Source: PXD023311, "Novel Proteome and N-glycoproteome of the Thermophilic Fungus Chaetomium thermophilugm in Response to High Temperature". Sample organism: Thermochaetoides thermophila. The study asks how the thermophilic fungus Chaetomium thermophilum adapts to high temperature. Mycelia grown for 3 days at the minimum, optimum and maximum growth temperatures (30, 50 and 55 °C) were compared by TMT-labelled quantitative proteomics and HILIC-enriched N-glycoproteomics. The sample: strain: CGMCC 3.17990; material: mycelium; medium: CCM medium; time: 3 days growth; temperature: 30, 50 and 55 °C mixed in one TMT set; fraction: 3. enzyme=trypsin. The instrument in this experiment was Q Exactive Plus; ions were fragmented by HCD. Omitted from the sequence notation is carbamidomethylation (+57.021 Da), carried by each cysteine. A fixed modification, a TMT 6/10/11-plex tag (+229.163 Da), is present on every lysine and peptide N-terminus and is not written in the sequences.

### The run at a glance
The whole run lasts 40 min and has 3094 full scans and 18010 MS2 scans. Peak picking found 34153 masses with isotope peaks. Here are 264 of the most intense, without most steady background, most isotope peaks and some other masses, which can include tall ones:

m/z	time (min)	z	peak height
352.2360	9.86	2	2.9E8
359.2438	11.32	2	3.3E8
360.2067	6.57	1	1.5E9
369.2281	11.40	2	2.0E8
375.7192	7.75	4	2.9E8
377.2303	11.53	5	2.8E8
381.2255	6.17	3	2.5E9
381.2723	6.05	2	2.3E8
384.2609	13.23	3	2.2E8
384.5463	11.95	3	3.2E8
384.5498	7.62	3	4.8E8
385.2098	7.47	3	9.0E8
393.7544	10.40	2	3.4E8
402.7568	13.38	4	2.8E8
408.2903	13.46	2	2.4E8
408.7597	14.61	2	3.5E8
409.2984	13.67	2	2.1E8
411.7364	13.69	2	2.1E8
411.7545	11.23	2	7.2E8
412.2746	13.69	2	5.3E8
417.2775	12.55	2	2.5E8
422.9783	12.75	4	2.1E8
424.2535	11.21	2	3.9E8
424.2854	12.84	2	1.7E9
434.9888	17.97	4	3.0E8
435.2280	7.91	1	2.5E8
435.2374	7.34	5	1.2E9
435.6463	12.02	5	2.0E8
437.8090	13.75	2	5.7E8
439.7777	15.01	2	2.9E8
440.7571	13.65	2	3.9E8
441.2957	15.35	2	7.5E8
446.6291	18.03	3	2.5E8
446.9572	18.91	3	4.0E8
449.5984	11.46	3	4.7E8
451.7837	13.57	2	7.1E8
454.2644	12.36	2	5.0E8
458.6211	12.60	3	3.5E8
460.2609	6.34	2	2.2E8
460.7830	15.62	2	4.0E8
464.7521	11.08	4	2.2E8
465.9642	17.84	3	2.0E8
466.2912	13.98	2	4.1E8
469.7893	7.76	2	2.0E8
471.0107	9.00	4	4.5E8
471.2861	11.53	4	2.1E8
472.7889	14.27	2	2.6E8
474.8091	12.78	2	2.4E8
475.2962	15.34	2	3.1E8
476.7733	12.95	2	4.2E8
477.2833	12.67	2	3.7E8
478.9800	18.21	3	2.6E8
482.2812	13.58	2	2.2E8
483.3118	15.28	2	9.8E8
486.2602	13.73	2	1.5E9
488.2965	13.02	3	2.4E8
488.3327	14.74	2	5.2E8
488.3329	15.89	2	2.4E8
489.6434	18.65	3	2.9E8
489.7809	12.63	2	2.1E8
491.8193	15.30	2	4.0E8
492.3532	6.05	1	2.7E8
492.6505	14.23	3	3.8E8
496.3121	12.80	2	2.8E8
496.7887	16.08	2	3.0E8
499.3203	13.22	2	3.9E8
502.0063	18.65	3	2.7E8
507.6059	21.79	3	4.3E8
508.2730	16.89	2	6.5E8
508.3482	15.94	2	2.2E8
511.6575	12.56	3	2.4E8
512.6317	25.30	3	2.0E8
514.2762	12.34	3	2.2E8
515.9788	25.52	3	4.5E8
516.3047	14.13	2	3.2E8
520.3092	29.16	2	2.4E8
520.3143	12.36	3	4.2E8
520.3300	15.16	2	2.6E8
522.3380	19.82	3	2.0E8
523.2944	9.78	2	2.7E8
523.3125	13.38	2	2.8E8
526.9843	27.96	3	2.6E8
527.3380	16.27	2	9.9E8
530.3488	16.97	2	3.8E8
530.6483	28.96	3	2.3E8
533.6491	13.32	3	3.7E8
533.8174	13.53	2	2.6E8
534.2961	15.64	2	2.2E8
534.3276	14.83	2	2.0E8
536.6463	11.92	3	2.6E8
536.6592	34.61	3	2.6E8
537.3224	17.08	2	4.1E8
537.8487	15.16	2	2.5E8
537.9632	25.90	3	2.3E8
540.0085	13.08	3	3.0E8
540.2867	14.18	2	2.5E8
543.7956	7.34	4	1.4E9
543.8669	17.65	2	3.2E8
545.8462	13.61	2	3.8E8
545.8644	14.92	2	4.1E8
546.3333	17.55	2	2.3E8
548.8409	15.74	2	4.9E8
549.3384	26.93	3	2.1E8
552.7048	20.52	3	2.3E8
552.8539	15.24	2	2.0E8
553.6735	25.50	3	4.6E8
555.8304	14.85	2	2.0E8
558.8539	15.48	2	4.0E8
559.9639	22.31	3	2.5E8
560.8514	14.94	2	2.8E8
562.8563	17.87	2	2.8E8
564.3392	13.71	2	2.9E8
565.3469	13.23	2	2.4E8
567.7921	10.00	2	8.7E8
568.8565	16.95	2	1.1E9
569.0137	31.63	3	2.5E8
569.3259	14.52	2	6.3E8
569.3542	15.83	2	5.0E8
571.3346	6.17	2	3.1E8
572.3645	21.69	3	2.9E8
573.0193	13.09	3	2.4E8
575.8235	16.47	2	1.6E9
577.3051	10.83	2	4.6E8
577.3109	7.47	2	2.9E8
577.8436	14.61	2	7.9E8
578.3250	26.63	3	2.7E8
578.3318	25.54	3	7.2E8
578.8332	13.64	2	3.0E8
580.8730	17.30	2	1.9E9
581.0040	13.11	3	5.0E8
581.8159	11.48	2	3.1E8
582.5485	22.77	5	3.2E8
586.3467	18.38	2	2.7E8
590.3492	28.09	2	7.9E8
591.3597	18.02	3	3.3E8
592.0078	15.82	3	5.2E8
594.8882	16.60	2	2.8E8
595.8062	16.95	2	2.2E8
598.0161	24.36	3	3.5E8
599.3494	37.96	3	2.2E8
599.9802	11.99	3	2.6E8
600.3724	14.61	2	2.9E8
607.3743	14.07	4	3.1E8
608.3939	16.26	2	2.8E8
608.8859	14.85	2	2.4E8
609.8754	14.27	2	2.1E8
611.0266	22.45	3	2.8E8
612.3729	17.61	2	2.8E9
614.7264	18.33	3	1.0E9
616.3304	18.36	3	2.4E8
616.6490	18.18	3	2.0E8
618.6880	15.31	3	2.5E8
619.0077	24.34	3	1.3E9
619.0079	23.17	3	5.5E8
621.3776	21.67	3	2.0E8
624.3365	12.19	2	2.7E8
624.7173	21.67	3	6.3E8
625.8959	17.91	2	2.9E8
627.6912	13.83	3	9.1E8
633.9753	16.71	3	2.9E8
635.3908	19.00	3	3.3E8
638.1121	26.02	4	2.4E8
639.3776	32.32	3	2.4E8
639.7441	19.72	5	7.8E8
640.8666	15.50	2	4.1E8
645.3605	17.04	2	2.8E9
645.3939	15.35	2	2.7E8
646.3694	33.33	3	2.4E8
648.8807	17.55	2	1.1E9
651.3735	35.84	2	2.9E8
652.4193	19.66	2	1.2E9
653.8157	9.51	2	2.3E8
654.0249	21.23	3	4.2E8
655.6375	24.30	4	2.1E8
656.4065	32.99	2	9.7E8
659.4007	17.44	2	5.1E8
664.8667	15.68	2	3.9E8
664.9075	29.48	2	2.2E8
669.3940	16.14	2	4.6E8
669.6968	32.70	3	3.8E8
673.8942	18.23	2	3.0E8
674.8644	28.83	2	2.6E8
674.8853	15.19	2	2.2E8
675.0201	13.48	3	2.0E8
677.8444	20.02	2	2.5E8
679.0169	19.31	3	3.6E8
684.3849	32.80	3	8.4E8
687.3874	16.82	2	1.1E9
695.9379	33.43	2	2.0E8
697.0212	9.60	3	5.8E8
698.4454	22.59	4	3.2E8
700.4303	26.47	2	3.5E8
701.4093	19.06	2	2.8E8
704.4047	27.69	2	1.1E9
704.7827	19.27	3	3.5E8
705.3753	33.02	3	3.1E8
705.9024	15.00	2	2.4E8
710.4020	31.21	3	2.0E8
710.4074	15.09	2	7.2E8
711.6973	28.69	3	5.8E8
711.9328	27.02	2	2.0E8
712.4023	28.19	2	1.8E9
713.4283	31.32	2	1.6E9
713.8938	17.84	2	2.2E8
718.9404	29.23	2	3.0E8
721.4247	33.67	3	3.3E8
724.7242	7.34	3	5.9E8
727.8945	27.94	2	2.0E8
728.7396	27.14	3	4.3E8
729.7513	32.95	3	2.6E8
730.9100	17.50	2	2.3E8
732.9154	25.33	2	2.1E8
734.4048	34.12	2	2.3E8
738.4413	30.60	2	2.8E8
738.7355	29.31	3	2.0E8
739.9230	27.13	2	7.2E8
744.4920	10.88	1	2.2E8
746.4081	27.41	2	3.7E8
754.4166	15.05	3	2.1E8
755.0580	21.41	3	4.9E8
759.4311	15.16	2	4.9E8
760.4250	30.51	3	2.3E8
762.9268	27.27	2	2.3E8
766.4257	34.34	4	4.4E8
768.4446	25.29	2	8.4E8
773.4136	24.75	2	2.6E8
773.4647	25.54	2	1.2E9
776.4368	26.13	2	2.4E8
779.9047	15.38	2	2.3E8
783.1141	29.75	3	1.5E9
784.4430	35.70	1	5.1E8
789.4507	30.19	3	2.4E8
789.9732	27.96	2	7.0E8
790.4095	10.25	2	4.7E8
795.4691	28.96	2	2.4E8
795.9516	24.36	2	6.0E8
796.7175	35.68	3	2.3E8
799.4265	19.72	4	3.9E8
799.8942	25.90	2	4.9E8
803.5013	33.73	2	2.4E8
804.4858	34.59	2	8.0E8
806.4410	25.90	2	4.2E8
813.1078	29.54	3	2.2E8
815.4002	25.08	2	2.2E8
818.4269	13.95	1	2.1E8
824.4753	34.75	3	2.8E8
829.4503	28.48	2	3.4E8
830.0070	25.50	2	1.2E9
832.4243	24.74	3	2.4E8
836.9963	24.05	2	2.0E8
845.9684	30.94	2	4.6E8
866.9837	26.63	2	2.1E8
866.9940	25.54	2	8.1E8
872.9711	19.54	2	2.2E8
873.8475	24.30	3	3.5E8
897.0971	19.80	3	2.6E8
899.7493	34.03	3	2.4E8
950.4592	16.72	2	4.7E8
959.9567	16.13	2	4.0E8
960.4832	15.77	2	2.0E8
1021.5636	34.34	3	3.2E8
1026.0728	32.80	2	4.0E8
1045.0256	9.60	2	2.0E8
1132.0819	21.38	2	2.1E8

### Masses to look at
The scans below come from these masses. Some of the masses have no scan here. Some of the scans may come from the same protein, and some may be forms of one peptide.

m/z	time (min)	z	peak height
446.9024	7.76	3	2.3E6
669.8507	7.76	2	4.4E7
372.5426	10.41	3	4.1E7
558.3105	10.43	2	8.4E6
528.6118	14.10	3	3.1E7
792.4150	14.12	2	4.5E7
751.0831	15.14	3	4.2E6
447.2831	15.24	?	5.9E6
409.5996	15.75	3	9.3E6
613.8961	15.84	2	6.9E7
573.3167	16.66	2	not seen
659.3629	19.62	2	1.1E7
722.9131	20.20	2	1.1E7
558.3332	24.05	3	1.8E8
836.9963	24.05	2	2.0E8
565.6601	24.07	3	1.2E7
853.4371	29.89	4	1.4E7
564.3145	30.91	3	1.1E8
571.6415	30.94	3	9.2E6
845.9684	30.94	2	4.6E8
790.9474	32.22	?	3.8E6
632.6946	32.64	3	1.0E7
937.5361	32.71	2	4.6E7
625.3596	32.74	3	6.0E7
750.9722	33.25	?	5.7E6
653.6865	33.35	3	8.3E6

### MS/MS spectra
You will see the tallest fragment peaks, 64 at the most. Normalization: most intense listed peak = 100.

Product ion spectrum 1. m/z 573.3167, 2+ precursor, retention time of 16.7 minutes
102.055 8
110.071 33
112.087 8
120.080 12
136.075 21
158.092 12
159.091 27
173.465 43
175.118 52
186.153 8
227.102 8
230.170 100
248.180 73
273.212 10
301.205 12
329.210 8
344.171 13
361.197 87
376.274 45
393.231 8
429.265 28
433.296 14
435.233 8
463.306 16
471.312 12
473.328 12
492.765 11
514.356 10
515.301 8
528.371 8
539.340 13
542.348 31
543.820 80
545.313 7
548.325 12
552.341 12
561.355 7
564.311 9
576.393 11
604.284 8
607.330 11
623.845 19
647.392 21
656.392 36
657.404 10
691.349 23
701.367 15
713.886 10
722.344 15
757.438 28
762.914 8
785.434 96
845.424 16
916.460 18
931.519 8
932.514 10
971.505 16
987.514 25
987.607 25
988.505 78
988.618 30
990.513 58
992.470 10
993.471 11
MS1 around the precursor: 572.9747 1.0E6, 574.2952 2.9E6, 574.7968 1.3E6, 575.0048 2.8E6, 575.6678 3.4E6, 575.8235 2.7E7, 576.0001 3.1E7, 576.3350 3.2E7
Sequences that fit:
1) AQINEWR (0.99)
Source protein: non-specific serine/threonine protein kinase (CTHT_0061830, G0SFF2, Chaetomium thermophilum)
Ions assigned: 102.055 = immonium E, 112.087 = immonium R-NH3, 158.092 = y(1)-NH3, 159.091 = immonium W, 175.118 = y(1), 230.170 = cleaved tag, 273.212 = a(1), 301.205 = b(1), 344.171 = y(2)-NH3, 361.197 = y(2), 429.265 = b(2), 514.356 = a(3), 542.348 = b(3), 564.311 = prec-H2O²⁺, 604.284 = y(4), 656.392 = b(4), 757.438 = a(5), 785.434 = b(5), 845.424 = y(6), 971.505 = b(6)

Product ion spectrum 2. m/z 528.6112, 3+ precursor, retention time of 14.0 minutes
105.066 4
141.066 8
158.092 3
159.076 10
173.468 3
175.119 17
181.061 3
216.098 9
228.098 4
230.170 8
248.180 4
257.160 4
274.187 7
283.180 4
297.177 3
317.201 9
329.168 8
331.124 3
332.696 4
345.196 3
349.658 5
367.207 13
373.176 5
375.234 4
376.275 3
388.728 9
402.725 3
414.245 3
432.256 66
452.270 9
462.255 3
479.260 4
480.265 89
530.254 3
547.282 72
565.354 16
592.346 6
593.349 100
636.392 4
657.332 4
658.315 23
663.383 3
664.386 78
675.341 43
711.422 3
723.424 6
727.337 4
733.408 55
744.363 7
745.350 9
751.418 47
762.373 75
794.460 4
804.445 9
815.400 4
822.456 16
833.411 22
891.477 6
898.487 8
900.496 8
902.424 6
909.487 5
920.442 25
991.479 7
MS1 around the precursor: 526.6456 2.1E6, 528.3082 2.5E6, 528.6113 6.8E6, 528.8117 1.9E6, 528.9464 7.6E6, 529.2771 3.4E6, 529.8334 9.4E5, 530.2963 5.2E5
Sequences that fit:
1) SYIASASQDGTVR (0.99)
Source protein: Protein transport protein SEC13 (SEC13, G0SA60, Chaetomium thermophilum)
Ions assigned: 141.066 = int. AS-H2O, 158.092 = y(1)-NH3, 159.076 = int. AS, 175.119 = y(1), 216.098 = int. SQ, 230.170 = cleaved tag, 257.160 = y(2)-NH3, 274.187 = y(2), 317.201 = b(1), 329.168 = y(6)-H2O²⁺, 331.124 = int. SQD, 373.176 = y(7)-NH3²⁺, 375.234 = y(3), 414.245 = y(4)-H2O, 432.256 = y(4), 452.270 = a(2), 462.255 = b(2)-H2O, 480.265 = b(2), 530.254 = y(5)-NH3, 547.282 = y(5), 565.354 = a(3), 593.349 = b(3), 636.392 = a(4), 657.332 = y(6)-H2O, 658.315 = y(6)-NH3, 664.386 = b(4), 675.341 = y(6), 723.424 = a(5), 733.408 = b(5)-H2O, 744.363 = y(7)-H2O, 745.350 = y(7)-NH3, 751.418 = b(5), 762.373 = y(7), 794.460 = a(6), 804.445 = b(6)-H2O, 815.400 = y(8)-H2O, 822.456 = b(6), 833.411 = y(8), 891.477 = b(7)-H2O, 902.424 = y(9)-H2O, 909.487 = b(7), 920.442 = y(9), 991.479 = y(10)

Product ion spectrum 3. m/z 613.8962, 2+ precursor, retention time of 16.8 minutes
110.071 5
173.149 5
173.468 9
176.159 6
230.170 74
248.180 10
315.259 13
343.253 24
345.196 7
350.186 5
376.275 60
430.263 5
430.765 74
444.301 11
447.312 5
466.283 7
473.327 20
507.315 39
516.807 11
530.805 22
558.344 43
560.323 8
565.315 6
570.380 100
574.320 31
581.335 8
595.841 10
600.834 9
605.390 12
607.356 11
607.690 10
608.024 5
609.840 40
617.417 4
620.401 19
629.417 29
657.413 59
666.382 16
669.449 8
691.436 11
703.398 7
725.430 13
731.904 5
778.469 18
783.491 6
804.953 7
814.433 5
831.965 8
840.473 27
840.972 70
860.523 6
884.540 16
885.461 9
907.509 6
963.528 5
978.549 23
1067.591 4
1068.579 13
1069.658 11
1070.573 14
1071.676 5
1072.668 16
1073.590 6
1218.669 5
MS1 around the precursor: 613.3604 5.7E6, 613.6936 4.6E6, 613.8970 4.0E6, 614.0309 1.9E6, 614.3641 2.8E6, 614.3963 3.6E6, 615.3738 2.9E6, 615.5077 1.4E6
Sequences that fit:
1) LTNVPPK (0.99)
Source protein: Elongation factor 1-gamma-like protein (CTHT_0067860, G0SGX0, Chaetomium thermophilum)
Ions assigned: 230.170 = cleaved tag, 315.259 = a(1), 343.253 = b(1), 376.275 = y(1), 444.301 = b(2), 473.327 = y(2), 558.344 = b(3), 570.380 = y(3), 629.417 = a(4), 657.413 = b(4), 669.449 = y(4), 783.491 = y(5), 884.540 = y(6)
Further peaks fit a co-eluting peptide: SKADAESAIMK (3+), giving 507.315 = y(2), 620.401 = y(3), 691.436 = y(4), 778.469 = y(5), 860.523 = b(4), 907.509 = y(6), 978.549 = y(7), 1218.669 = b(8)

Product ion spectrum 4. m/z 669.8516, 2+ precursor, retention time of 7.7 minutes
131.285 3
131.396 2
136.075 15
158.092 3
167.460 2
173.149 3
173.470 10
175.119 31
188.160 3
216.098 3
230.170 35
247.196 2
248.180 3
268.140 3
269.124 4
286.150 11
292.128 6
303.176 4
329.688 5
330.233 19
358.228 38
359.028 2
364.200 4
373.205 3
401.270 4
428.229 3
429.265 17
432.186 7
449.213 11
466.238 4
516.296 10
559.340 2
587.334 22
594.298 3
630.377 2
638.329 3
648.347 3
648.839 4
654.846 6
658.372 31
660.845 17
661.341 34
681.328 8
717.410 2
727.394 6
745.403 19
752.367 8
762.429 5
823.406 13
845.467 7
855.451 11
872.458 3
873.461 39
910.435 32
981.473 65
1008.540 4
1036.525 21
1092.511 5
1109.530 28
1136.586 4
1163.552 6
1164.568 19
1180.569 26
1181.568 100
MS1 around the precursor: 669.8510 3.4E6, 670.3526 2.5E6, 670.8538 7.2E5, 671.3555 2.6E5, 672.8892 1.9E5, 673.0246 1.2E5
Sequences that fit:
1) QASAASQYQR (0.99)
Source protein: Mitochondrial import inner membrane translocase subunit TIM16 (CTHT_0044620, G0S956, Chaetomium thermophilum)
Ions assigned: 136.075 = immonium Y, 158.092 = y(1)-NH3, 175.119 = y(1), 216.098 = int. SQ, 230.170 = cleaved tag, 286.150 = y(2)-NH3, 292.128 = int. QY, 303.176 = y(2), 330.233 = a(1), 358.228 = b(1), 401.270 = a(2), 429.265 = b(2), 449.213 = y(3)-NH3, 466.238 = y(3), 516.296 = b(3), 559.340 = a(4), 587.334 = b(4), 594.298 = y(4), 630.377 = a(5), 658.372 = b(5), 660.845 = prec-H2O²⁺, 661.341 = prec-NH3²⁺, 681.328 = y(5), 717.410 = a(6), 727.394 = b(6)-H2O, 745.403 = b(6), 752.367 = y(6), 823.406 = y(7), 845.467 = a(7), 855.451 = b(7)-H2O, 873.461 = b(7), 910.435 = y(8), 981.473 = y(9), 1036.525 = b(8)

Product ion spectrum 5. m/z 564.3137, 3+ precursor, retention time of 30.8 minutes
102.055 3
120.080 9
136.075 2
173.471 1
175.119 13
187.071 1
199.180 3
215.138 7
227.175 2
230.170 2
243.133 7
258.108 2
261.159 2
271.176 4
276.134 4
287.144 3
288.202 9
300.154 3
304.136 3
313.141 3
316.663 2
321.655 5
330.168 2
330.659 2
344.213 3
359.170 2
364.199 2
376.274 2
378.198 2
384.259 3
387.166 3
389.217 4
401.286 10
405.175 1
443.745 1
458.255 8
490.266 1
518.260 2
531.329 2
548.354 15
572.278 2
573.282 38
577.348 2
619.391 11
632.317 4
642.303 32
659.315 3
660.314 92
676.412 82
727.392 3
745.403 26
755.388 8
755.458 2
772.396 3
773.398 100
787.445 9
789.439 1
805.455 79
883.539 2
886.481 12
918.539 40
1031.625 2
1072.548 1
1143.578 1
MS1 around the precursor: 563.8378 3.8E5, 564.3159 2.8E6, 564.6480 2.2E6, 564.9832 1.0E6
Sequences that fit:
1) NNDSIIEGAFLIR (0.99)
Source protein: Elongation factor 1-gamma-like protein (CTHT_0067860, G0SGX0, Chaetomium thermophilum)
Ions assigned: 102.055 = immonium E, 120.080 = immonium F, 175.119 = y(1), 187.071 = int. EG, 199.180 = int. II-CO, 215.138 = int. IE-CO, 227.175 = int. II, 230.170 = cleaved tag, 243.133 = int. IE, 258.108 = int. EGA, 261.159 = int. FL, 271.176 = y(2)-NH3, 276.134 = int. GAF, 288.202 = y(2), 300.154 = int. IEG, 344.213 = b(1), 384.259 = y(3)-NH3, 389.217 = int. GAFL, 401.286 = y(3), 405.175 = int. EGAF, 458.255 = b(2), 531.329 = y(4)-NH3, 548.354 = y(4), 573.282 = b(3), 619.391 = y(5), 632.317 = a(4), 642.303 = b(4)-H2O, 660.314 = b(4), 676.412 = y(6), 745.403 = a(5), 755.388 = b(5)-H2O, 773.398 = b(5), 787.445 = y(7)-H2O, 805.455 = y(7), 886.481 = b(6), 918.539 = y(8), 1031.625 = y(9), 1072.548 = b(8), 1143.578 = b(9)

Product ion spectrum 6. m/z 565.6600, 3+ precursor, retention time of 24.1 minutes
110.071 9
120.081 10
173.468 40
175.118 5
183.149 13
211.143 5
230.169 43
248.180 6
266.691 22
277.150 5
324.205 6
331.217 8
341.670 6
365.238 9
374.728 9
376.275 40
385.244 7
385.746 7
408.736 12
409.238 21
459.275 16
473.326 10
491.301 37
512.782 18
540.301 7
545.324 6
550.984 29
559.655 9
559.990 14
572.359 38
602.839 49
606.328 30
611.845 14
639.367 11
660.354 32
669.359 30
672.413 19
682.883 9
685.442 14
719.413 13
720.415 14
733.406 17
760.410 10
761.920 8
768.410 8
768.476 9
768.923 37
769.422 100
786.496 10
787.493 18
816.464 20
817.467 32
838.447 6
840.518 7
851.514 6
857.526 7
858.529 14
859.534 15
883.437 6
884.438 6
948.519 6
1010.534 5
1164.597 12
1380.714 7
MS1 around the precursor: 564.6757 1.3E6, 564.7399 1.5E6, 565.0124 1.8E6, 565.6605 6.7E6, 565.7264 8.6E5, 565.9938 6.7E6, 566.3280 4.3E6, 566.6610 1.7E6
Sequences that fit: not identified

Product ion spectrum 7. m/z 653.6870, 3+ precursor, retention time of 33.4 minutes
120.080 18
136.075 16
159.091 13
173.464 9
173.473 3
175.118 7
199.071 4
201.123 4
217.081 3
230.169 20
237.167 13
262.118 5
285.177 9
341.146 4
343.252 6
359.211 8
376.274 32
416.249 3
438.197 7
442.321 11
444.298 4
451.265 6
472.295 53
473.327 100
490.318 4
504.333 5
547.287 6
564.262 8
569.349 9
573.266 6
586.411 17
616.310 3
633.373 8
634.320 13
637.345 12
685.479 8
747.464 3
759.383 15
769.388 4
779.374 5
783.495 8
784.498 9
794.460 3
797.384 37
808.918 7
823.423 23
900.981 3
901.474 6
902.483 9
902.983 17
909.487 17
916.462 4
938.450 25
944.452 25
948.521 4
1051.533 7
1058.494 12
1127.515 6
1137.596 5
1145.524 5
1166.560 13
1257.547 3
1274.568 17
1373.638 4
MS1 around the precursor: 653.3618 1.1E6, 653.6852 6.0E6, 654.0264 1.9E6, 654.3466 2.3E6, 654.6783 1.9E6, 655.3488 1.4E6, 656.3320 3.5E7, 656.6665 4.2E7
Sequences that fit:
1) WMSYFNSEVLPK (0.99)
Source protein: Elongation factor 1-gamma-like protein (CTHT_0067860, G0SGX0, Chaetomium thermophilum)
Ions assigned: 120.080 = immonium F, 136.075 = immonium Y, 159.091 = immonium W, 199.071 = int. SE-H2O, 217.081 = int. SE, 230.169 = cleaved tag, 237.167 = y(2)²⁺, 262.118 = int. FN, 376.274 = y(1), 416.249 = b(1), 473.327 = y(2), 547.287 = b(2), 586.411 = y(3), 616.310 = b(3)-H2O, 634.320 = b(3), 685.479 = y(4), 769.388 = a(4), 779.374 = b(4)-H2O, 797.384 = b(4), 916.462 = a(5), 944.452 = b(5), 1058.494 = b(6), 1127.515 = b(7)-H2O, 1145.524 = b(7), 1257.547 = b(8)-NH3, 1274.568 = b(8), 1373.638 = b(9)

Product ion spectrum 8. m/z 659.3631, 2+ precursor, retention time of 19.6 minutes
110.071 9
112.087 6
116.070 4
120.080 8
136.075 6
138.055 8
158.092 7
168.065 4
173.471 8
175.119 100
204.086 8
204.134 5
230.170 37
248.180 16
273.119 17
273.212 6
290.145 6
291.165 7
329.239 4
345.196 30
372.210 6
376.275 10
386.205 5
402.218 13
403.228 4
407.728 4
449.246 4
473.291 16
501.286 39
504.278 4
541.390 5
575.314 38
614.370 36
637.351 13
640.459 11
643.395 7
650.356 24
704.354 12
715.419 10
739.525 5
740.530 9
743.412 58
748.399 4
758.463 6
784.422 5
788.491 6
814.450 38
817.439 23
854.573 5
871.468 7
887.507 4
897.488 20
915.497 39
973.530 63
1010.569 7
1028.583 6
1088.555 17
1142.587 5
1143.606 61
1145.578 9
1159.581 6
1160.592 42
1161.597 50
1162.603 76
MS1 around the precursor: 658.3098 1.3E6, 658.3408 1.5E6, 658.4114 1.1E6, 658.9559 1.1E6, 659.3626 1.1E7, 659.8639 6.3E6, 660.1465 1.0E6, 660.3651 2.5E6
Sequences that fit:
1) DGVIEATIDR (0.99)
Source protein: 26S proteasome regulatory subunit-like protein (CTHT_0016490, G0S2A0, Chaetomium thermophilum)
Ions assigned: 112.087 = immonium R-NH3, 158.092 = y(1)-NH3, 175.119 = y(1), 230.170 = cleaved tag, 273.119 = y(2)-NH3, 290.145 = y(2), 345.196 = b(1), 386.205 = y(3)-NH3, 402.218 = b(2), 403.228 = y(3), 473.291 = a(3), 501.286 = b(3), 504.278 = y(4), 575.314 = y(5), 614.370 = b(4), 650.356 = prec-H2O²⁺, 704.354 = y(6), 715.419 = a(5), 743.412 = b(5), 814.450 = b(6), 817.439 = y(7), 887.507 = a(7), 897.488 = b(7)-H2O, 915.497 = b(7), 973.530 = y(9), 1010.569 = b(8)-H2O, 1028.583 = b(8), 1143.606 = b(9)

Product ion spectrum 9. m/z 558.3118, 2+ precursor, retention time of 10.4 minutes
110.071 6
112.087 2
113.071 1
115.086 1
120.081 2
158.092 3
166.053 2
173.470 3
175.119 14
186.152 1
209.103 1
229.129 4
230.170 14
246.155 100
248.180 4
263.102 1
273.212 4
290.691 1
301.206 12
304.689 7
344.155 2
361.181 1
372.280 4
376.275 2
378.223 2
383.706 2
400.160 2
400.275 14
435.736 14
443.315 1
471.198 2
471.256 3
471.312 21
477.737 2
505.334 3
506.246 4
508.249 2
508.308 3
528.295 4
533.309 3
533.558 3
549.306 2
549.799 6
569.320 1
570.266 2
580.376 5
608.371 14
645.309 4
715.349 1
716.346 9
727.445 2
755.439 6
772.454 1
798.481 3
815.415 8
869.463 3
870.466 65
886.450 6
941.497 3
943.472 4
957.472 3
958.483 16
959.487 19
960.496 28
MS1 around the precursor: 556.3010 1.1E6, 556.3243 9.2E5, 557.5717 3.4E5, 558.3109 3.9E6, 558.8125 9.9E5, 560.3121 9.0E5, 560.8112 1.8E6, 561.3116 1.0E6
Sequences that fit:
1) AVAHFDAR (0.99)
Source protein: 26S proteasome regulatory subunit-like protein (CTHT_0016490, G0S2A0, Chaetomium thermophilum)
Ions assigned: 110.071 = immonium H, 112.087 = immonium R-NH3, 120.081 = immonium F, 158.092 = y(1)-NH3, 175.119 = y(1), 209.103 = int. AH, 229.129 = y(2)-NH3, 230.170 = cleaved tag, 246.155 = y(2), 263.102 = int. FD, 273.212 = a(1), 301.206 = b(1), 304.689 = b(4)²⁺, 344.155 = y(3)-NH3, 361.181 = y(3), 372.280 = a(2), 378.223 = b(5)²⁺, 400.160 = int. HFD, 400.275 = b(2), 435.736 = b(6)²⁺, 443.315 = a(3), 471.198 = int. AHFD, 471.256 = b(7)²⁺, 471.312 = b(3), 508.249 = y(4), 549.306 = prec-H2O²⁺, 549.799 = prec-NH3²⁺, 580.376 = a(4), 608.371 = b(4), 645.309 = y(5), 716.346 = y(6), 727.445 = a(5), 755.439 = b(5), 815.415 = y(7), 870.466 = b(6), 941.497 = b(7)

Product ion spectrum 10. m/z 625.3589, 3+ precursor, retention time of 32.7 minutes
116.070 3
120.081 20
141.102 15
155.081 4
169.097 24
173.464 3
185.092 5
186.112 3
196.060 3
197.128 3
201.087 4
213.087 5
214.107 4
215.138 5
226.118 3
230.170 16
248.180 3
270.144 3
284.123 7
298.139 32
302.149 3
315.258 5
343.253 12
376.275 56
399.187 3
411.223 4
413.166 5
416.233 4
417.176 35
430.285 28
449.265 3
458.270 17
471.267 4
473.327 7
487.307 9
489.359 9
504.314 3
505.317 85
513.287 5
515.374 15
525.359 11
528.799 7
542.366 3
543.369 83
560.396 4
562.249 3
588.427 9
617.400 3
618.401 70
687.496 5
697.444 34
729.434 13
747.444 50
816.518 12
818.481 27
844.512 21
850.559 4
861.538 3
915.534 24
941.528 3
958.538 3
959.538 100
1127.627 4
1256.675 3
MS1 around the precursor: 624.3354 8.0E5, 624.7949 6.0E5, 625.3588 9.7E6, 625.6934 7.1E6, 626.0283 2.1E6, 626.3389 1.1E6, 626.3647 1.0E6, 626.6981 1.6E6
Sequences that fit:
1) ISLPGFDPAELEK (0.99)
Source protein: Branched-chain-amino-acid aminotransferase (CTHT_0062930, G0SE93, Chaetomium thermophilum)
Ions assigned: 120.081 = immonium F, 141.102 = int. PA-CO, 155.081 = int. PG, 169.097 = int. PA, 185.092 = int. DP-CO, 201.087 = int. AE, 213.087 = int. DP, 230.170 = cleaved tag, 284.123 = int. DPA, 298.139 = int. PAE, 302.149 = int. PGF, 315.258 = a(1), 343.253 = b(1), 376.275 = y(1), 411.223 = int. PAEL, 413.166 = int. DPAE, 417.176 = int. PGFD, 430.285 = b(2), 449.265 = y(6)-H2O²⁺, 458.270 = y(6)²⁺, 487.307 = y(2)-H2O, 505.317 = y(2), 515.374 = a(3), 525.359 = b(3)-H2O, 543.369 = b(3), 618.401 = y(3), 697.444 = b(5), 729.434 = y(4)-H2O, 747.444 = y(4), 816.518 = a(6), 818.481 = y(5), 844.512 = b(6), 915.534 = y(6), 941.528 = b(7)-H2O, 959.538 = b(7), 1127.627 = b(9), 1256.675 = b(10)

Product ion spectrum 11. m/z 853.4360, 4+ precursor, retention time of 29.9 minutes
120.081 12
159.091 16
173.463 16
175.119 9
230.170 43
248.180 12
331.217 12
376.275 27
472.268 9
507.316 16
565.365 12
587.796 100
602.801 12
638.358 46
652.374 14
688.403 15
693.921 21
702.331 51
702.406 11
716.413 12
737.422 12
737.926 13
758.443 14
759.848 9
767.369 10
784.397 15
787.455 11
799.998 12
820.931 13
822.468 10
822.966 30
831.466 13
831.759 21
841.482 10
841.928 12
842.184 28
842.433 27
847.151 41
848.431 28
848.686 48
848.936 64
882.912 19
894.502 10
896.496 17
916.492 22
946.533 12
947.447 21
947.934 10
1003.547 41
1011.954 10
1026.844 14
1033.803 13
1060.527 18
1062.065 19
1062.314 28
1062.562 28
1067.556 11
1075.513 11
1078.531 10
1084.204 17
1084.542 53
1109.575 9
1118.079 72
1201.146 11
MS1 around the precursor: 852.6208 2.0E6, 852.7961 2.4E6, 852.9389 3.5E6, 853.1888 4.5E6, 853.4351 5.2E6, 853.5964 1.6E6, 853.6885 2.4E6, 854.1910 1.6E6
Sequences that fit: unidentified

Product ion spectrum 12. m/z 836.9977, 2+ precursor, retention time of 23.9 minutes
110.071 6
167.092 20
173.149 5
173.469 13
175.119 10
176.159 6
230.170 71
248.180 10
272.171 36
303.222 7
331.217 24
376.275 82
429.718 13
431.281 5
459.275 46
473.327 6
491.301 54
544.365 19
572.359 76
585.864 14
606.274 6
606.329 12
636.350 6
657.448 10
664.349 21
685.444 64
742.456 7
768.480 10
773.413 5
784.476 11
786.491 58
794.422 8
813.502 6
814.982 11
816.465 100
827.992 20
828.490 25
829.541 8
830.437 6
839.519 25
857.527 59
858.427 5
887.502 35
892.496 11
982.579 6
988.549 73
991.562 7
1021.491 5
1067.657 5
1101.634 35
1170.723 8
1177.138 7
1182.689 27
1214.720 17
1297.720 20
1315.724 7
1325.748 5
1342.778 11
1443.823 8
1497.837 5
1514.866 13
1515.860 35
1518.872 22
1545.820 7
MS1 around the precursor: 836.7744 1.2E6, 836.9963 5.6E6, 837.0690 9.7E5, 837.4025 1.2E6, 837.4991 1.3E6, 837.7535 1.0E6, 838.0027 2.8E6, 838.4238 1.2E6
Sequences that fit:
1) TQLITAPLDDK (0.99)
Source protein: Branched-chain-amino-acid aminotransferase (CTHT_0062930, G0SE93, Chaetomium thermophilum)
Ions assigned: 230.170 = cleaved tag, 303.222 = a(1), 331.217 = b(1), 376.275 = y(1), 431.281 = a(2), 459.275 = b(2), 491.301 = y(2), 544.365 = a(3), 572.359 = b(3), 606.329 = y(3), 657.448 = a(4), 685.444 = b(4), 768.480 = b(5)-H2O, 786.491 = b(5), 816.465 = y(5), 827.992 = prec-H2O²⁺, 828.490 = prec-NH3²⁺, 839.519 = b(6)-H2O, 857.527 = b(6), 887.502 = y(6), 988.549 = y(7), 1067.657 = b(8), 1101.634 = y(8), 1182.689 = b(9), 1214.720 = y(9), 1297.720 = b(10), 1325.748 = y(10)-NH3, 1342.778 = y(10)

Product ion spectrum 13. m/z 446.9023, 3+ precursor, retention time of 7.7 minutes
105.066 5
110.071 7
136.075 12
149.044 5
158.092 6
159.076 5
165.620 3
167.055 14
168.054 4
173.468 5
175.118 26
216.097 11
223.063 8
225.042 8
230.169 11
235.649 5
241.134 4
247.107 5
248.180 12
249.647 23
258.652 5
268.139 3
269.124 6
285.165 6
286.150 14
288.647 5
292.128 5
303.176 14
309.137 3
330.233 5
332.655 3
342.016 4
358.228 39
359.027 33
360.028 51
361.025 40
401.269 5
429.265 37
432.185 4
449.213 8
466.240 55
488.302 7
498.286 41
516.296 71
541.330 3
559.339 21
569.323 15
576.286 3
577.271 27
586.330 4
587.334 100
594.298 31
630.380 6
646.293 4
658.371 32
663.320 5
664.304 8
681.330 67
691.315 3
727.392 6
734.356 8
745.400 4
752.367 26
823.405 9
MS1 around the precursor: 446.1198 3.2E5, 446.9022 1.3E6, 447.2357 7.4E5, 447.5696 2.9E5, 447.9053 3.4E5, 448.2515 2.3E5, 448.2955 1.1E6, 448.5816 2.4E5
The same neutral mass as scan 4, in a different charge state and at about the same time. The peaks in common include that scan's b(6), y(1), y(2), y(3), y(4), y(5), y(6) and y(7).
Sequences that fit:
1) QASAASQYQR (0.99)
Source protein: Mitochondrial import inner membrane translocase subunit TIM16 (CTHT_0044620, G0S956, Chaetomium thermophilum)
Ions assigned: 136.075 = immonium Y, 158.092 = y(1)-NH3, 159.076 = int. AS, 175.118 = y(1), 216.097 = int. SQ, 230.169 = cleaved tag, 285.165 = y(2)-H2O, 286.150 = y(2)-NH3, 292.128 = int. QY, 303.176 = y(2), 330.233 = a(1), 332.655 = y(5)-NH3²⁺, 358.228 = b(1), 401.269 = a(2), 429.265 = b(2), 449.213 = y(3)-NH3, 466.240 = y(3), 488.302 = a(3), 498.286 = b(3)-H2O, 516.296 = b(3), 559.339 = a(4), 569.323 = b(4)-H2O, 576.286 = y(4)-H2O, 577.271 = y(4)-NH3, 587.334 = b(4), 594.298 = y(4), 630.380 = a(5), 658.371 = b(5), 663.320 = y(5)-H2O, 664.304 = y(5)-NH3, 681.330 = y(5), 727.392 = b(6)-H2O, 734.356 = y(6)-H2O, 745.400 = b(6), 752.367 = y(6), 823.405 = y(7)

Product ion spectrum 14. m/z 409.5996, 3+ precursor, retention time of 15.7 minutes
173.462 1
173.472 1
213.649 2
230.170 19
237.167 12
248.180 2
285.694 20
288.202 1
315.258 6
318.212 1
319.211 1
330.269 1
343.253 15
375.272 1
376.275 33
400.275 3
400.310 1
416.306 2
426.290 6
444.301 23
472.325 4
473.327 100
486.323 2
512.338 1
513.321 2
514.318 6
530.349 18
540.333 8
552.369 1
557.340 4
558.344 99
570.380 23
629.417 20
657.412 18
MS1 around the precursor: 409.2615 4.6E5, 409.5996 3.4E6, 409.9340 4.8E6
The same neutral mass as scan 3, at another charge. The peaks in common include scan 3's b(1), b(2), b(3), b(4), y(1), y(2) and y(3).
Sequences that fit:
1) LTNVPPK (0.95)
Source protein: Elongation factor 1-gamma-like protein (CTHT_0067860, G0SGX0, Chaetomium thermophilum)
Ions assigned: 230.170 = cleaved tag, 237.167 = y(2)²⁺, 285.694 = y(3)²⁺, 315.258 = a(1), 343.253 = b(1), 376.275 = y(1), 416.306 = a(2), 426.290 = b(2)-H2O, 444.301 = b(2), 473.327 = y(2), 530.349 = a(3), 540.333 = b(3)-H2O, 552.369 = y(3)-H2O, 558.344 = b(3), 570.380 = y(3), 629.417 = a(4), 657.412 = b(4)

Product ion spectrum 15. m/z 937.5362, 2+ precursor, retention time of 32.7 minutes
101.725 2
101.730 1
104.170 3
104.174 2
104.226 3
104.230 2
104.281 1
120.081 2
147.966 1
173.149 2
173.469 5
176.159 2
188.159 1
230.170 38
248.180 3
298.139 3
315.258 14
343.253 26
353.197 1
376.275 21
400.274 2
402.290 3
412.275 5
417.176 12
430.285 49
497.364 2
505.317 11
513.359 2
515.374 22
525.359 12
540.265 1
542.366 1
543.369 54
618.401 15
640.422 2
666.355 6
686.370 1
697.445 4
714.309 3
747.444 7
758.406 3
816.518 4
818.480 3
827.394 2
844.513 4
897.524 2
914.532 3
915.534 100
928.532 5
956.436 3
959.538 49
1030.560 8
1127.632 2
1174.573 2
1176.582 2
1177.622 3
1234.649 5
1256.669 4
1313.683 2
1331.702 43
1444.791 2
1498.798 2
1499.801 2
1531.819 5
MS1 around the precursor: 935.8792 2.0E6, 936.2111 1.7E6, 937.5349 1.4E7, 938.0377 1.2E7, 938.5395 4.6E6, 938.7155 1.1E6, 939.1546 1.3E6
Same neutral mass as scan 10, in a different charge state and at about the same time. Shared peaks include scan 10's b(9), b(10), y(1), y(2), y(3), y(4), y(5) and y(6).
Sequences that fit:
1) ISLPGFDPAELEK (0.99)
Source protein: Branched-chain-amino-acid aminotransferase (CTHT_0062930, G0SE93, Chaetomium thermophilum)
Ions assigned: 120.081 = immonium F, 230.170 = cleaved tag, 298.139 = int. PAE, 315.258 = a(1), 343.253 = b(1), 376.275 = y(1), 402.290 = a(2), 412.275 = b(2)-H2O, 417.176 = int. PGFD, 430.285 = b(2), 505.317 = y(2), 515.374 = a(3), 525.359 = b(3)-H2O, 540.265 = int. PAELE, 543.369 = b(3), 618.401 = y(3), 640.422 = b(4), 666.355 = y(10)²⁺, 697.445 = b(5), 747.444 = y(4), 816.518 = a(6), 818.480 = y(5), 844.513 = b(6), 897.524 = y(6)-H2O, 915.534 = y(6), 928.532 = prec-H2O²⁺, 959.538 = b(7), 1030.560 = y(7), 1127.632 = b(9), 1177.622 = y(8), 1234.649 = y(9), 1256.669 = b(10), 1313.683 = y(10)-H2O, 1331.702 = y(10), 1444.791 = y(11), 1498.798 = b(12), 1499.801 = b(12) M+1, 1531.819 = y(12)

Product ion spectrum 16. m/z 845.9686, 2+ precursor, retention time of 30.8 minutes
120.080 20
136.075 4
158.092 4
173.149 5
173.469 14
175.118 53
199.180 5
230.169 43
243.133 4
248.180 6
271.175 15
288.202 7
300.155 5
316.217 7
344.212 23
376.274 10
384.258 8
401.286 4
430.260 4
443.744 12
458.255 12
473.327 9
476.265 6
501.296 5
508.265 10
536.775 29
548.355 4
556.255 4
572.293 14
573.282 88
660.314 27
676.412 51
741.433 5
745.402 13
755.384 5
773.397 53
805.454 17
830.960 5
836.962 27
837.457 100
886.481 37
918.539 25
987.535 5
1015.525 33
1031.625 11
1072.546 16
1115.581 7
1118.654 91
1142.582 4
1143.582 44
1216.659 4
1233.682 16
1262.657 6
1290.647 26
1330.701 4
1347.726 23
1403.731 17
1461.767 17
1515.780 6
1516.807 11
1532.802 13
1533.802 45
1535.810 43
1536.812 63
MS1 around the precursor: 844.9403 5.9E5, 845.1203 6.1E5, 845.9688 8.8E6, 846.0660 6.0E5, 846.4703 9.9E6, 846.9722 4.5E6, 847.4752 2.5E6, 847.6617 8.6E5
The same neutral mass as scan 5, in a different charge state and at about the same time. Recurring here: that scan's y(1), y(2), y(3), y(4), y(6), y(7), y(8) and y(9).
Sequences that fit:
1) NNDSIIEGAFLIR (0.99)
Source protein: Elongation factor 1-gamma-like protein (CTHT_0067860, G0SGX0, Chaetomium thermophilum)
Ions assigned: 120.080 = immonium F, 158.092 = y(1)-NH3, 175.118 = y(1), 230.169 = cleaved tag, 243.133 = int. IE, 271.175 = y(2)-NH3, 288.202 = y(2), 300.155 = int. IEG, 316.217 = a(1), 344.212 = b(1), 384.258 = y(3)-NH3, 401.286 = y(3), 430.260 = a(2), 458.255 = b(2), 548.355 = y(4), 556.255 = b(3)-NH3, 573.282 = b(3), 660.314 = b(4), 676.412 = y(6), 745.402 = a(5), 755.384 = b(5)-H2O, 773.397 = b(5), 805.454 = y(7), 836.962 = prec-H2O²⁺, 837.457 = prec-NH3²⁺, 886.481 = b(6), 918.539 = y(8), 987.535 = a(7), 1015.525 = b(7), 1031.625 = y(9), 1072.546 = b(8), 1115.581 = a(9), 1118.654 = y(10), 1143.582 = b(9), 1216.659 = y(11)-NH3, 1233.682 = y(11), 1262.657 = a(10), 1290.647 = b(10), 1330.701 = y(12)-NH3, 1347.726 = y(12), 1403.731 = b(11), 1516.807 = b(12)

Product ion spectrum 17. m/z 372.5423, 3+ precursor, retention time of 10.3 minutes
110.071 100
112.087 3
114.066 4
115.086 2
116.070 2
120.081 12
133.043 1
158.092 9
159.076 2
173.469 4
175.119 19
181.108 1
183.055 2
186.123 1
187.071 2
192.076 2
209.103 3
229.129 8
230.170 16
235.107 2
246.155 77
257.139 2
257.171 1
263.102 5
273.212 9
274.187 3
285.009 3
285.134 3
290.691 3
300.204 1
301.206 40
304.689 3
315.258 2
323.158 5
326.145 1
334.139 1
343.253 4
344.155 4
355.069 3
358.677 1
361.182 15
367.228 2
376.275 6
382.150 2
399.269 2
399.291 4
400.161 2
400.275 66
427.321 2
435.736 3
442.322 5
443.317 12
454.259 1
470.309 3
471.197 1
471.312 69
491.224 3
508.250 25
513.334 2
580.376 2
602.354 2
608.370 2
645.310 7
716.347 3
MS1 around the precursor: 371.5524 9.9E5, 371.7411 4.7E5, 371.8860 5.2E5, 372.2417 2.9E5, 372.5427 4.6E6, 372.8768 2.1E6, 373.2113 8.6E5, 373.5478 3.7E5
Same neutral mass as scan 9, in a different charge state and at about the same time. Shared peaks include that scan's b(4)²⁺, b(6)²⁺, y(1), y(2), y(3), y(4), y(5) and y(6).
Sequences that fit:
1) AVAHFDAR (0.99)
Source protein: 26S proteasome regulatory subunit-like protein (CTHT_0016490, G0S2A0, Chaetomium thermophilum)
Ions assigned: 110.071 = immonium H, 112.087 = immonium R-NH3, 120.081 = immonium F, 158.092 = y(1)-NH3, 159.076 = int. DA-CO, 175.119 = y(1), 181.108 = int. AH-CO, 187.071 = int. DA, 209.103 = int. AH, 229.129 = y(2)-NH3, 230.170 = cleaved tag, 235.107 = int. FD-CO, 246.155 = y(2), 257.139 = int. HF-CO, 263.102 = int. FD, 273.212 = a(1), 285.134 = int. HF, 301.206 = b(1), 304.689 = b(4)²⁺, 323.158 = y(5)²⁺, 334.139 = int. FDA, 344.155 = y(3)-NH3, 358.677 = y(6)²⁺, 361.182 = y(3), 400.161 = int. HFD, 400.275 = b(2), 435.736 = b(6)²⁺, 443.317 = a(3), 471.197 = int. AHFD, 471.312 = b(3), 491.224 = y(4)-NH3, 508.250 = y(4), 580.376 = a(4), 608.370 = b(4), 645.310 = y(5), 716.347 = y(6)

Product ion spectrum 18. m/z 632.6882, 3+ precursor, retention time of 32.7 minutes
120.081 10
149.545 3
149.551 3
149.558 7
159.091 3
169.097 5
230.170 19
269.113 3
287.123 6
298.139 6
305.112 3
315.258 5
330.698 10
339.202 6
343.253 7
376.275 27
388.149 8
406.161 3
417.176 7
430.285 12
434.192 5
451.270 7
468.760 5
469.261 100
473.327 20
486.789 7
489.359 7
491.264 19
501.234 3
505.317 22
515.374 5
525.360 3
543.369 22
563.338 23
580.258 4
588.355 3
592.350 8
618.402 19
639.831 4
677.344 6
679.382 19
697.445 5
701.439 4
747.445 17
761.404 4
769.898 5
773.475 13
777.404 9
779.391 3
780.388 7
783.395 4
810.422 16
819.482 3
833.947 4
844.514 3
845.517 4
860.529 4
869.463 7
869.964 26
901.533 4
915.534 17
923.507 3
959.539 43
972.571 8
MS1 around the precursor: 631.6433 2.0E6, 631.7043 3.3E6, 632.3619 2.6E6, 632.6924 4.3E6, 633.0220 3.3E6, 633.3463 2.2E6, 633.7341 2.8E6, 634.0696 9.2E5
Relative to scan 15, this peptide measures about 21.98 Da heavier. Shared peaks include that scan's b(3), b(5), b(6), y(1), y(2), y(3), y(4) and y(6). Shifted by that mass, divided by the ion's charge: that scan's y(10)²⁺ to 677.344.
Sequences that fit:
1) ISLPGFDPAELEK with a sodium ion in place of a proton (+21.982 Da); the site is not settled (0.90)
Source protein: Branched-chain-amino-acid aminotransferase (CTHT_0062930, G0SE93, Chaetomium thermophilum)
Ions assigned: 120.081 = immonium F, 230.170 = cleaved tag, 298.139 = int. PAE, 315.258 = a(1), 343.253 = b(1), 376.275 = y(1), 430.285 = b(2), 505.317 = y(2), 515.374 = a(3), 525.360 = b(3)-H2O, 543.369 = b(3), 618.402 = y(3), 677.344 = y(10)²⁺, 697.445 = b(5), 747.445 = y(4), 777.404 = y(12)²⁺, 844.514 = b(6), 915.534 = y(6)

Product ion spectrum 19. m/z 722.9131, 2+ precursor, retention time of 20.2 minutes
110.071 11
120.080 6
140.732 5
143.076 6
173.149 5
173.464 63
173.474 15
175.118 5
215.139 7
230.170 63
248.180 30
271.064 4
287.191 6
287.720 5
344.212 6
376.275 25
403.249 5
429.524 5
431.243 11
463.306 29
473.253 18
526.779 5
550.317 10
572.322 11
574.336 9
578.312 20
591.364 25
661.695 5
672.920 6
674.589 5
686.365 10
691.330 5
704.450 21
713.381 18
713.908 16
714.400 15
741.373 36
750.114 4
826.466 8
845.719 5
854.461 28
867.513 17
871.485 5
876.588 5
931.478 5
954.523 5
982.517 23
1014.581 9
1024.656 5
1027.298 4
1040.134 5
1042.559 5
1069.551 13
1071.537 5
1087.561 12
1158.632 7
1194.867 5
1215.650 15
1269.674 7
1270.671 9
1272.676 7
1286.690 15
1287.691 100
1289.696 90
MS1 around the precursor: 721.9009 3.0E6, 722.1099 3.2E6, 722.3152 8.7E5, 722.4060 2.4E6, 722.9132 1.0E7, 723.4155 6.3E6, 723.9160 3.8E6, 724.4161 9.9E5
Sequences that fit:
1) GGSFYLQSK (0.99)
Source protein: Mitochondrial import inner membrane translocase subunit TIM16 (CTHT_0044620, G0S956, Chaetomium thermophilum)
Ions assigned: 120.080 = immonium F, 230.170 = cleaved tag, 287.191 = b(1), 344.212 = b(2), 376.275 = y(1), 403.249 = a(3), 431.243 = b(3), 463.306 = y(2), 550.317 = a(4), 574.336 = y(3)-NH3, 578.312 = b(4), 591.364 = y(3), 704.450 = y(4), 713.381 = a(5), 713.908 = prec-H2O²⁺, 714.400 = prec-NH3²⁺, 741.373 = b(5), 826.466 = a(6), 854.461 = b(6), 867.513 = y(5), 954.523 = a(7), 982.517 = b(7), 1014.581 = y(6), 1069.551 = b(8), 1158.632 = y(8)

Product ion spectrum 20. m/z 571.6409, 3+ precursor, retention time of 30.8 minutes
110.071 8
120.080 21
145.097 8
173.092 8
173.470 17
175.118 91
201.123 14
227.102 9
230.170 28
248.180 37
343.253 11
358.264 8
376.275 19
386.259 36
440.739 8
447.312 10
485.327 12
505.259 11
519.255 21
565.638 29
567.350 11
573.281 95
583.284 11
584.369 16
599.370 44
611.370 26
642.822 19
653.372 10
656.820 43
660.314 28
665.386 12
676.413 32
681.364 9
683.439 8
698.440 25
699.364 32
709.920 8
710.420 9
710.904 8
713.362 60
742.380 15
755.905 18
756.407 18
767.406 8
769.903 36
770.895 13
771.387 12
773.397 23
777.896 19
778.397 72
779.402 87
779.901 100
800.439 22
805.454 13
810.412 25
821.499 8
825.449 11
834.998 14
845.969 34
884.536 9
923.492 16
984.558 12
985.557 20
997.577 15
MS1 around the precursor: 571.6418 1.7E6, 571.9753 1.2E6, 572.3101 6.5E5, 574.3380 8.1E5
Sequences that fit:
1) NNDSIIEGAFLIR with a sodium ion in place of a proton (+21.982 Da) (unlocalised) (0.40)
Source protein: Elongation factor 1-gamma-like protein (CTHT_0067860, G0SGX0, Chaetomium thermophilum), if the peptide is right
Ions assigned: 120.080 = immonium F, 175.118 = y(1), 230.170 = cleaved tag, 565.638 = prec-H2O³⁺, 573.281 = b(3), 660.314 = b(4), 676.413 = y(6), 773.397 = b(5), 810.412 = y(7)-NH3, 923.492 = y(8)-NH3

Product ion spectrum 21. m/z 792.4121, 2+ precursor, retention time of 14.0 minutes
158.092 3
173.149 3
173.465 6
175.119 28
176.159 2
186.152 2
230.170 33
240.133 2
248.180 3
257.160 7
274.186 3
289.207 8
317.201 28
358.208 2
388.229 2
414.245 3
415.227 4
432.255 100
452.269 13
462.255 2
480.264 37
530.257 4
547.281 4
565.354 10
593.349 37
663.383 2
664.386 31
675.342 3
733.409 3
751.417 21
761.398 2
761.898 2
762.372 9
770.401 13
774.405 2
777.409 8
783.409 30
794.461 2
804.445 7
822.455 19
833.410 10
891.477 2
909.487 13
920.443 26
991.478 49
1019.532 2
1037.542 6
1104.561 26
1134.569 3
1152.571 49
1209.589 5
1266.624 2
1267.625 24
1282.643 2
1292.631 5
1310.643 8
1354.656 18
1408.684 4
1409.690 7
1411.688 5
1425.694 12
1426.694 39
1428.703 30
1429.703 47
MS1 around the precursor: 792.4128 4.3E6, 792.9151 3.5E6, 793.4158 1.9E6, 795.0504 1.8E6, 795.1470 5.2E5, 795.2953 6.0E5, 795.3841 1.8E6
Same neutral mass as scan 2, at another charge and at about the same time. The peaks in common include that scan's y(2), y(4), y(5), y(6), y(7), y(8), y(9) and y(10).
Sequences that fit:
1) SYIASASQDGTVR (0.99)
Source protein: Protein transport protein SEC13 (SEC13, G0SA60, Chaetomium thermophilum)
Ions assigned: 158.092 = y(1)-NH3, 175.119 = y(1), 230.170 = cleaved tag, 257.160 = y(2)-NH3, 274.186 = y(2), 289.207 = a(1), 317.201 = b(1), 358.208 = y(3)-NH3, 414.245 = y(4)-H2O, 415.227 = y(4)-NH3, 432.255 = y(4), 452.269 = a(2), 462.255 = b(2)-H2O, 480.264 = b(2), 530.257 = y(5)-NH3, 547.281 = y(5), 565.354 = a(3), 593.349 = b(3), 664.386 = b(4), 675.342 = y(6), 733.409 = b(5)-H2O, 751.417 = b(5), 762.372 = y(7), 783.409 = prec-H2O²⁺, 794.461 = a(6), 804.445 = b(6)-H2O, 822.455 = b(6), 833.410 = y(8), 891.477 = b(7)-H2O, 909.487 = b(7), 920.443 = y(9), 991.478 = y(10), 1019.532 = b(8)-H2O, 1037.542 = b(8), 1104.561 = y(11), 1134.569 = b(9)-H2O, 1152.571 = b(9), 1209.589 = b(10), 1267.625 = y(12), 1282.643 = a(11), 1292.631 = b(11)-H2O, 1310.643 = b(11)

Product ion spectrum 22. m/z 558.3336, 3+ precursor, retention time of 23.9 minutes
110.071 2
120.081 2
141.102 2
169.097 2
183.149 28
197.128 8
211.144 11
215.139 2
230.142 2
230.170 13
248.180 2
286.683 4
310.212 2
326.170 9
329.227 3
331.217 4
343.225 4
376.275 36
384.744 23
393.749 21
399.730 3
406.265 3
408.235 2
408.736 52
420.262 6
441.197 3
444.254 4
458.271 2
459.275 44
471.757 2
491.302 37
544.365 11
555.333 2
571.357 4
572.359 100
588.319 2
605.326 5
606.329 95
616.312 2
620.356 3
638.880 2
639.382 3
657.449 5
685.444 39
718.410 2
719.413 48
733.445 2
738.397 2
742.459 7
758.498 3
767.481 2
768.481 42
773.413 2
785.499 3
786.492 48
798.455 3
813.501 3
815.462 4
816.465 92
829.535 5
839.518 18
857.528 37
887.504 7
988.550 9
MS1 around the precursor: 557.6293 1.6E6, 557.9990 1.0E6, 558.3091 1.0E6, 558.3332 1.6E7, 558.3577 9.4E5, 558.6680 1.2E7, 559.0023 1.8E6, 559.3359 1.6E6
The same neutral mass as scan 12, at another charge and at about the same time. Shared peaks include that scan's b(5), b(6), y(1), y(2), y(3), y(5), y(6) and y(7).
Sequences that fit:
1) TQLITAPLDDK (0.99)
Source protein: Branched-chain-amino-acid aminotransferase (CTHT_0062930, G0SE93, Chaetomium thermophilum)
Ions assigned: 141.102 = int. AP-CO, 169.097 = int. AP, 183.149 = int. PL-CO, 197.128 = int. IT-H2O, 211.144 = int. PL, 215.139 = int. IT, 230.170 = cleaved tag, 326.170 = int. PLD, 331.217 = b(1), 376.275 = y(1), 399.730 = y(5)-H2O²⁺, 408.736 = y(5)²⁺, 441.197 = int. PLDD, 444.254 = y(6)²⁺, 459.275 = b(2), 491.302 = y(2), 544.365 = a(3), 555.333 = b(3)-NH3, 572.359 = b(3), 588.319 = y(3)-H2O, 606.329 = y(3), 657.449 = a(4), 685.444 = b(4), 719.413 = y(4), 758.498 = a(5), 768.481 = b(5)-H2O, 786.492 = b(5), 798.455 = y(5)-H2O, 816.465 = y(5), 829.535 = a(6), 839.518 = b(6)-H2O, 857.528 = b(6), 887.504 = y(6), 988.550 = y(7)

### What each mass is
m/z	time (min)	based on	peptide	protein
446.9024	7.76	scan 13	QASAASQYQR	Mitochondrial import inner membrane translocase subunit TIM16 (G0S956)
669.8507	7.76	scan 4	QASAASQYQR	Mitochondrial import inner membrane translocase subunit TIM16 (G0S956)
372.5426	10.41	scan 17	AVAHFDAR	26S proteasome regulatory subunit-like protein (G0S2A0)
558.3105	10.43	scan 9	AVAHFDAR	26S proteasome regulatory subunit-like protein (G0S2A0)
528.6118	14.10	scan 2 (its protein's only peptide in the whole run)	SYIASASQDGTVR	SEC13 (rests on one peptide)
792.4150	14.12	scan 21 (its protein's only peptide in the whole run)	SYIASASQDGTVR	SEC13 (rests on one peptide)
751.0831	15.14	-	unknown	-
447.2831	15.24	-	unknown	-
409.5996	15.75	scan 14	LTNVPPK	Elongation factor 1-gamma-like protein (G0SGX0)
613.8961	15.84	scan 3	LTNVPPK	Elongation factor 1-gamma-like protein (G0SGX0)
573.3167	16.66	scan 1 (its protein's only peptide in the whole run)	AQINEWR	non-specific serine/threonine protein kinase (G0SFF2) (rests on one peptide)
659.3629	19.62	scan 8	DGVIEATIDR	26S proteasome regulatory subunit-like protein (G0S2A0)
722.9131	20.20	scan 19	GGSFYLQSK	Mitochondrial import inner membrane translocase subunit TIM16 (G0S956)
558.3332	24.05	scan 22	TQLITAPLDDK	Branched-chain-amino-acid aminotransferase (G0SE93)
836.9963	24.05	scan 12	TQLITAPLDDK	Branched-chain-amino-acid aminotransferase (G0SE93)
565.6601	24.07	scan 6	unknown	-
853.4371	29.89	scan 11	unknown	-
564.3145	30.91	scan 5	NNDSIIEGAFLIR	Elongation factor 1-gamma-like protein (G0SGX0)
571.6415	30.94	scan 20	NNDSIIEGAFLIR with a sodium ion in place of a proton (+21.982 Da) (unlocalised) (only a guess)	Elongation factor 1-gamma-like protein (G0SGX0), if the peptide is right
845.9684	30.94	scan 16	NNDSIIEGAFLIR	Elongation factor 1-gamma-like protein (G0SGX0)
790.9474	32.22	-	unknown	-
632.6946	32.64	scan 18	ISLPGFDPAELEK plus a sodium ion in place of a proton (+21.982 Da), site not determined	Branched-chain-amino-acid aminotransferase (G0SE93)
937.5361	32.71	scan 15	ISLPGFDPAELEK	Branched-chain-amino-acid aminotransferase (G0SE93)
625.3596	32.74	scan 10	ISLPGFDPAELEK	Branched-chain-amino-acid aminotransferase (G0SE93)
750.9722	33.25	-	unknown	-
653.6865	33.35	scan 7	WMSYFNSEVLPK	Elongation factor 1-gamma-like protein (G0SGX0)

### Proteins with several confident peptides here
- Scans 3, 5, 7, 14 and 16: 3 peptides of Elongation factor 1-gamma-like protein (CTHT_0067860, G0SGX0, Chaetomium thermophilum). These scans cover residues 96-107, 213-219 and 342-354 of its 413 residues. Scan 20 may belong here too.
- Scans 4, 13 and 19: 2 peptides of Mitochondrial import inner membrane translocase subunit TIM16 (CTHT_0044620, G0S956, Chaetomium thermophilum). These scans cover residues 27-36 and 95-103 of its 140 residues.
- Scans 8, 9 and 17: 2 peptides of 26S proteasome regulatory subunit-like protein (CTHT_0016490, G0S2A0, Chaetomium thermophilum). These scans cover residues 98-105 and 479-488 of its 574 residues.
- Scans 10, 12, 15, 18 and 22: 2 peptides of Branched-chain-amino-acid aminotransferase (CTHT_0062930, G0SE93, Chaetomium thermophilum). These scans cover residues 148-160 and 296-306 of its 415 residues.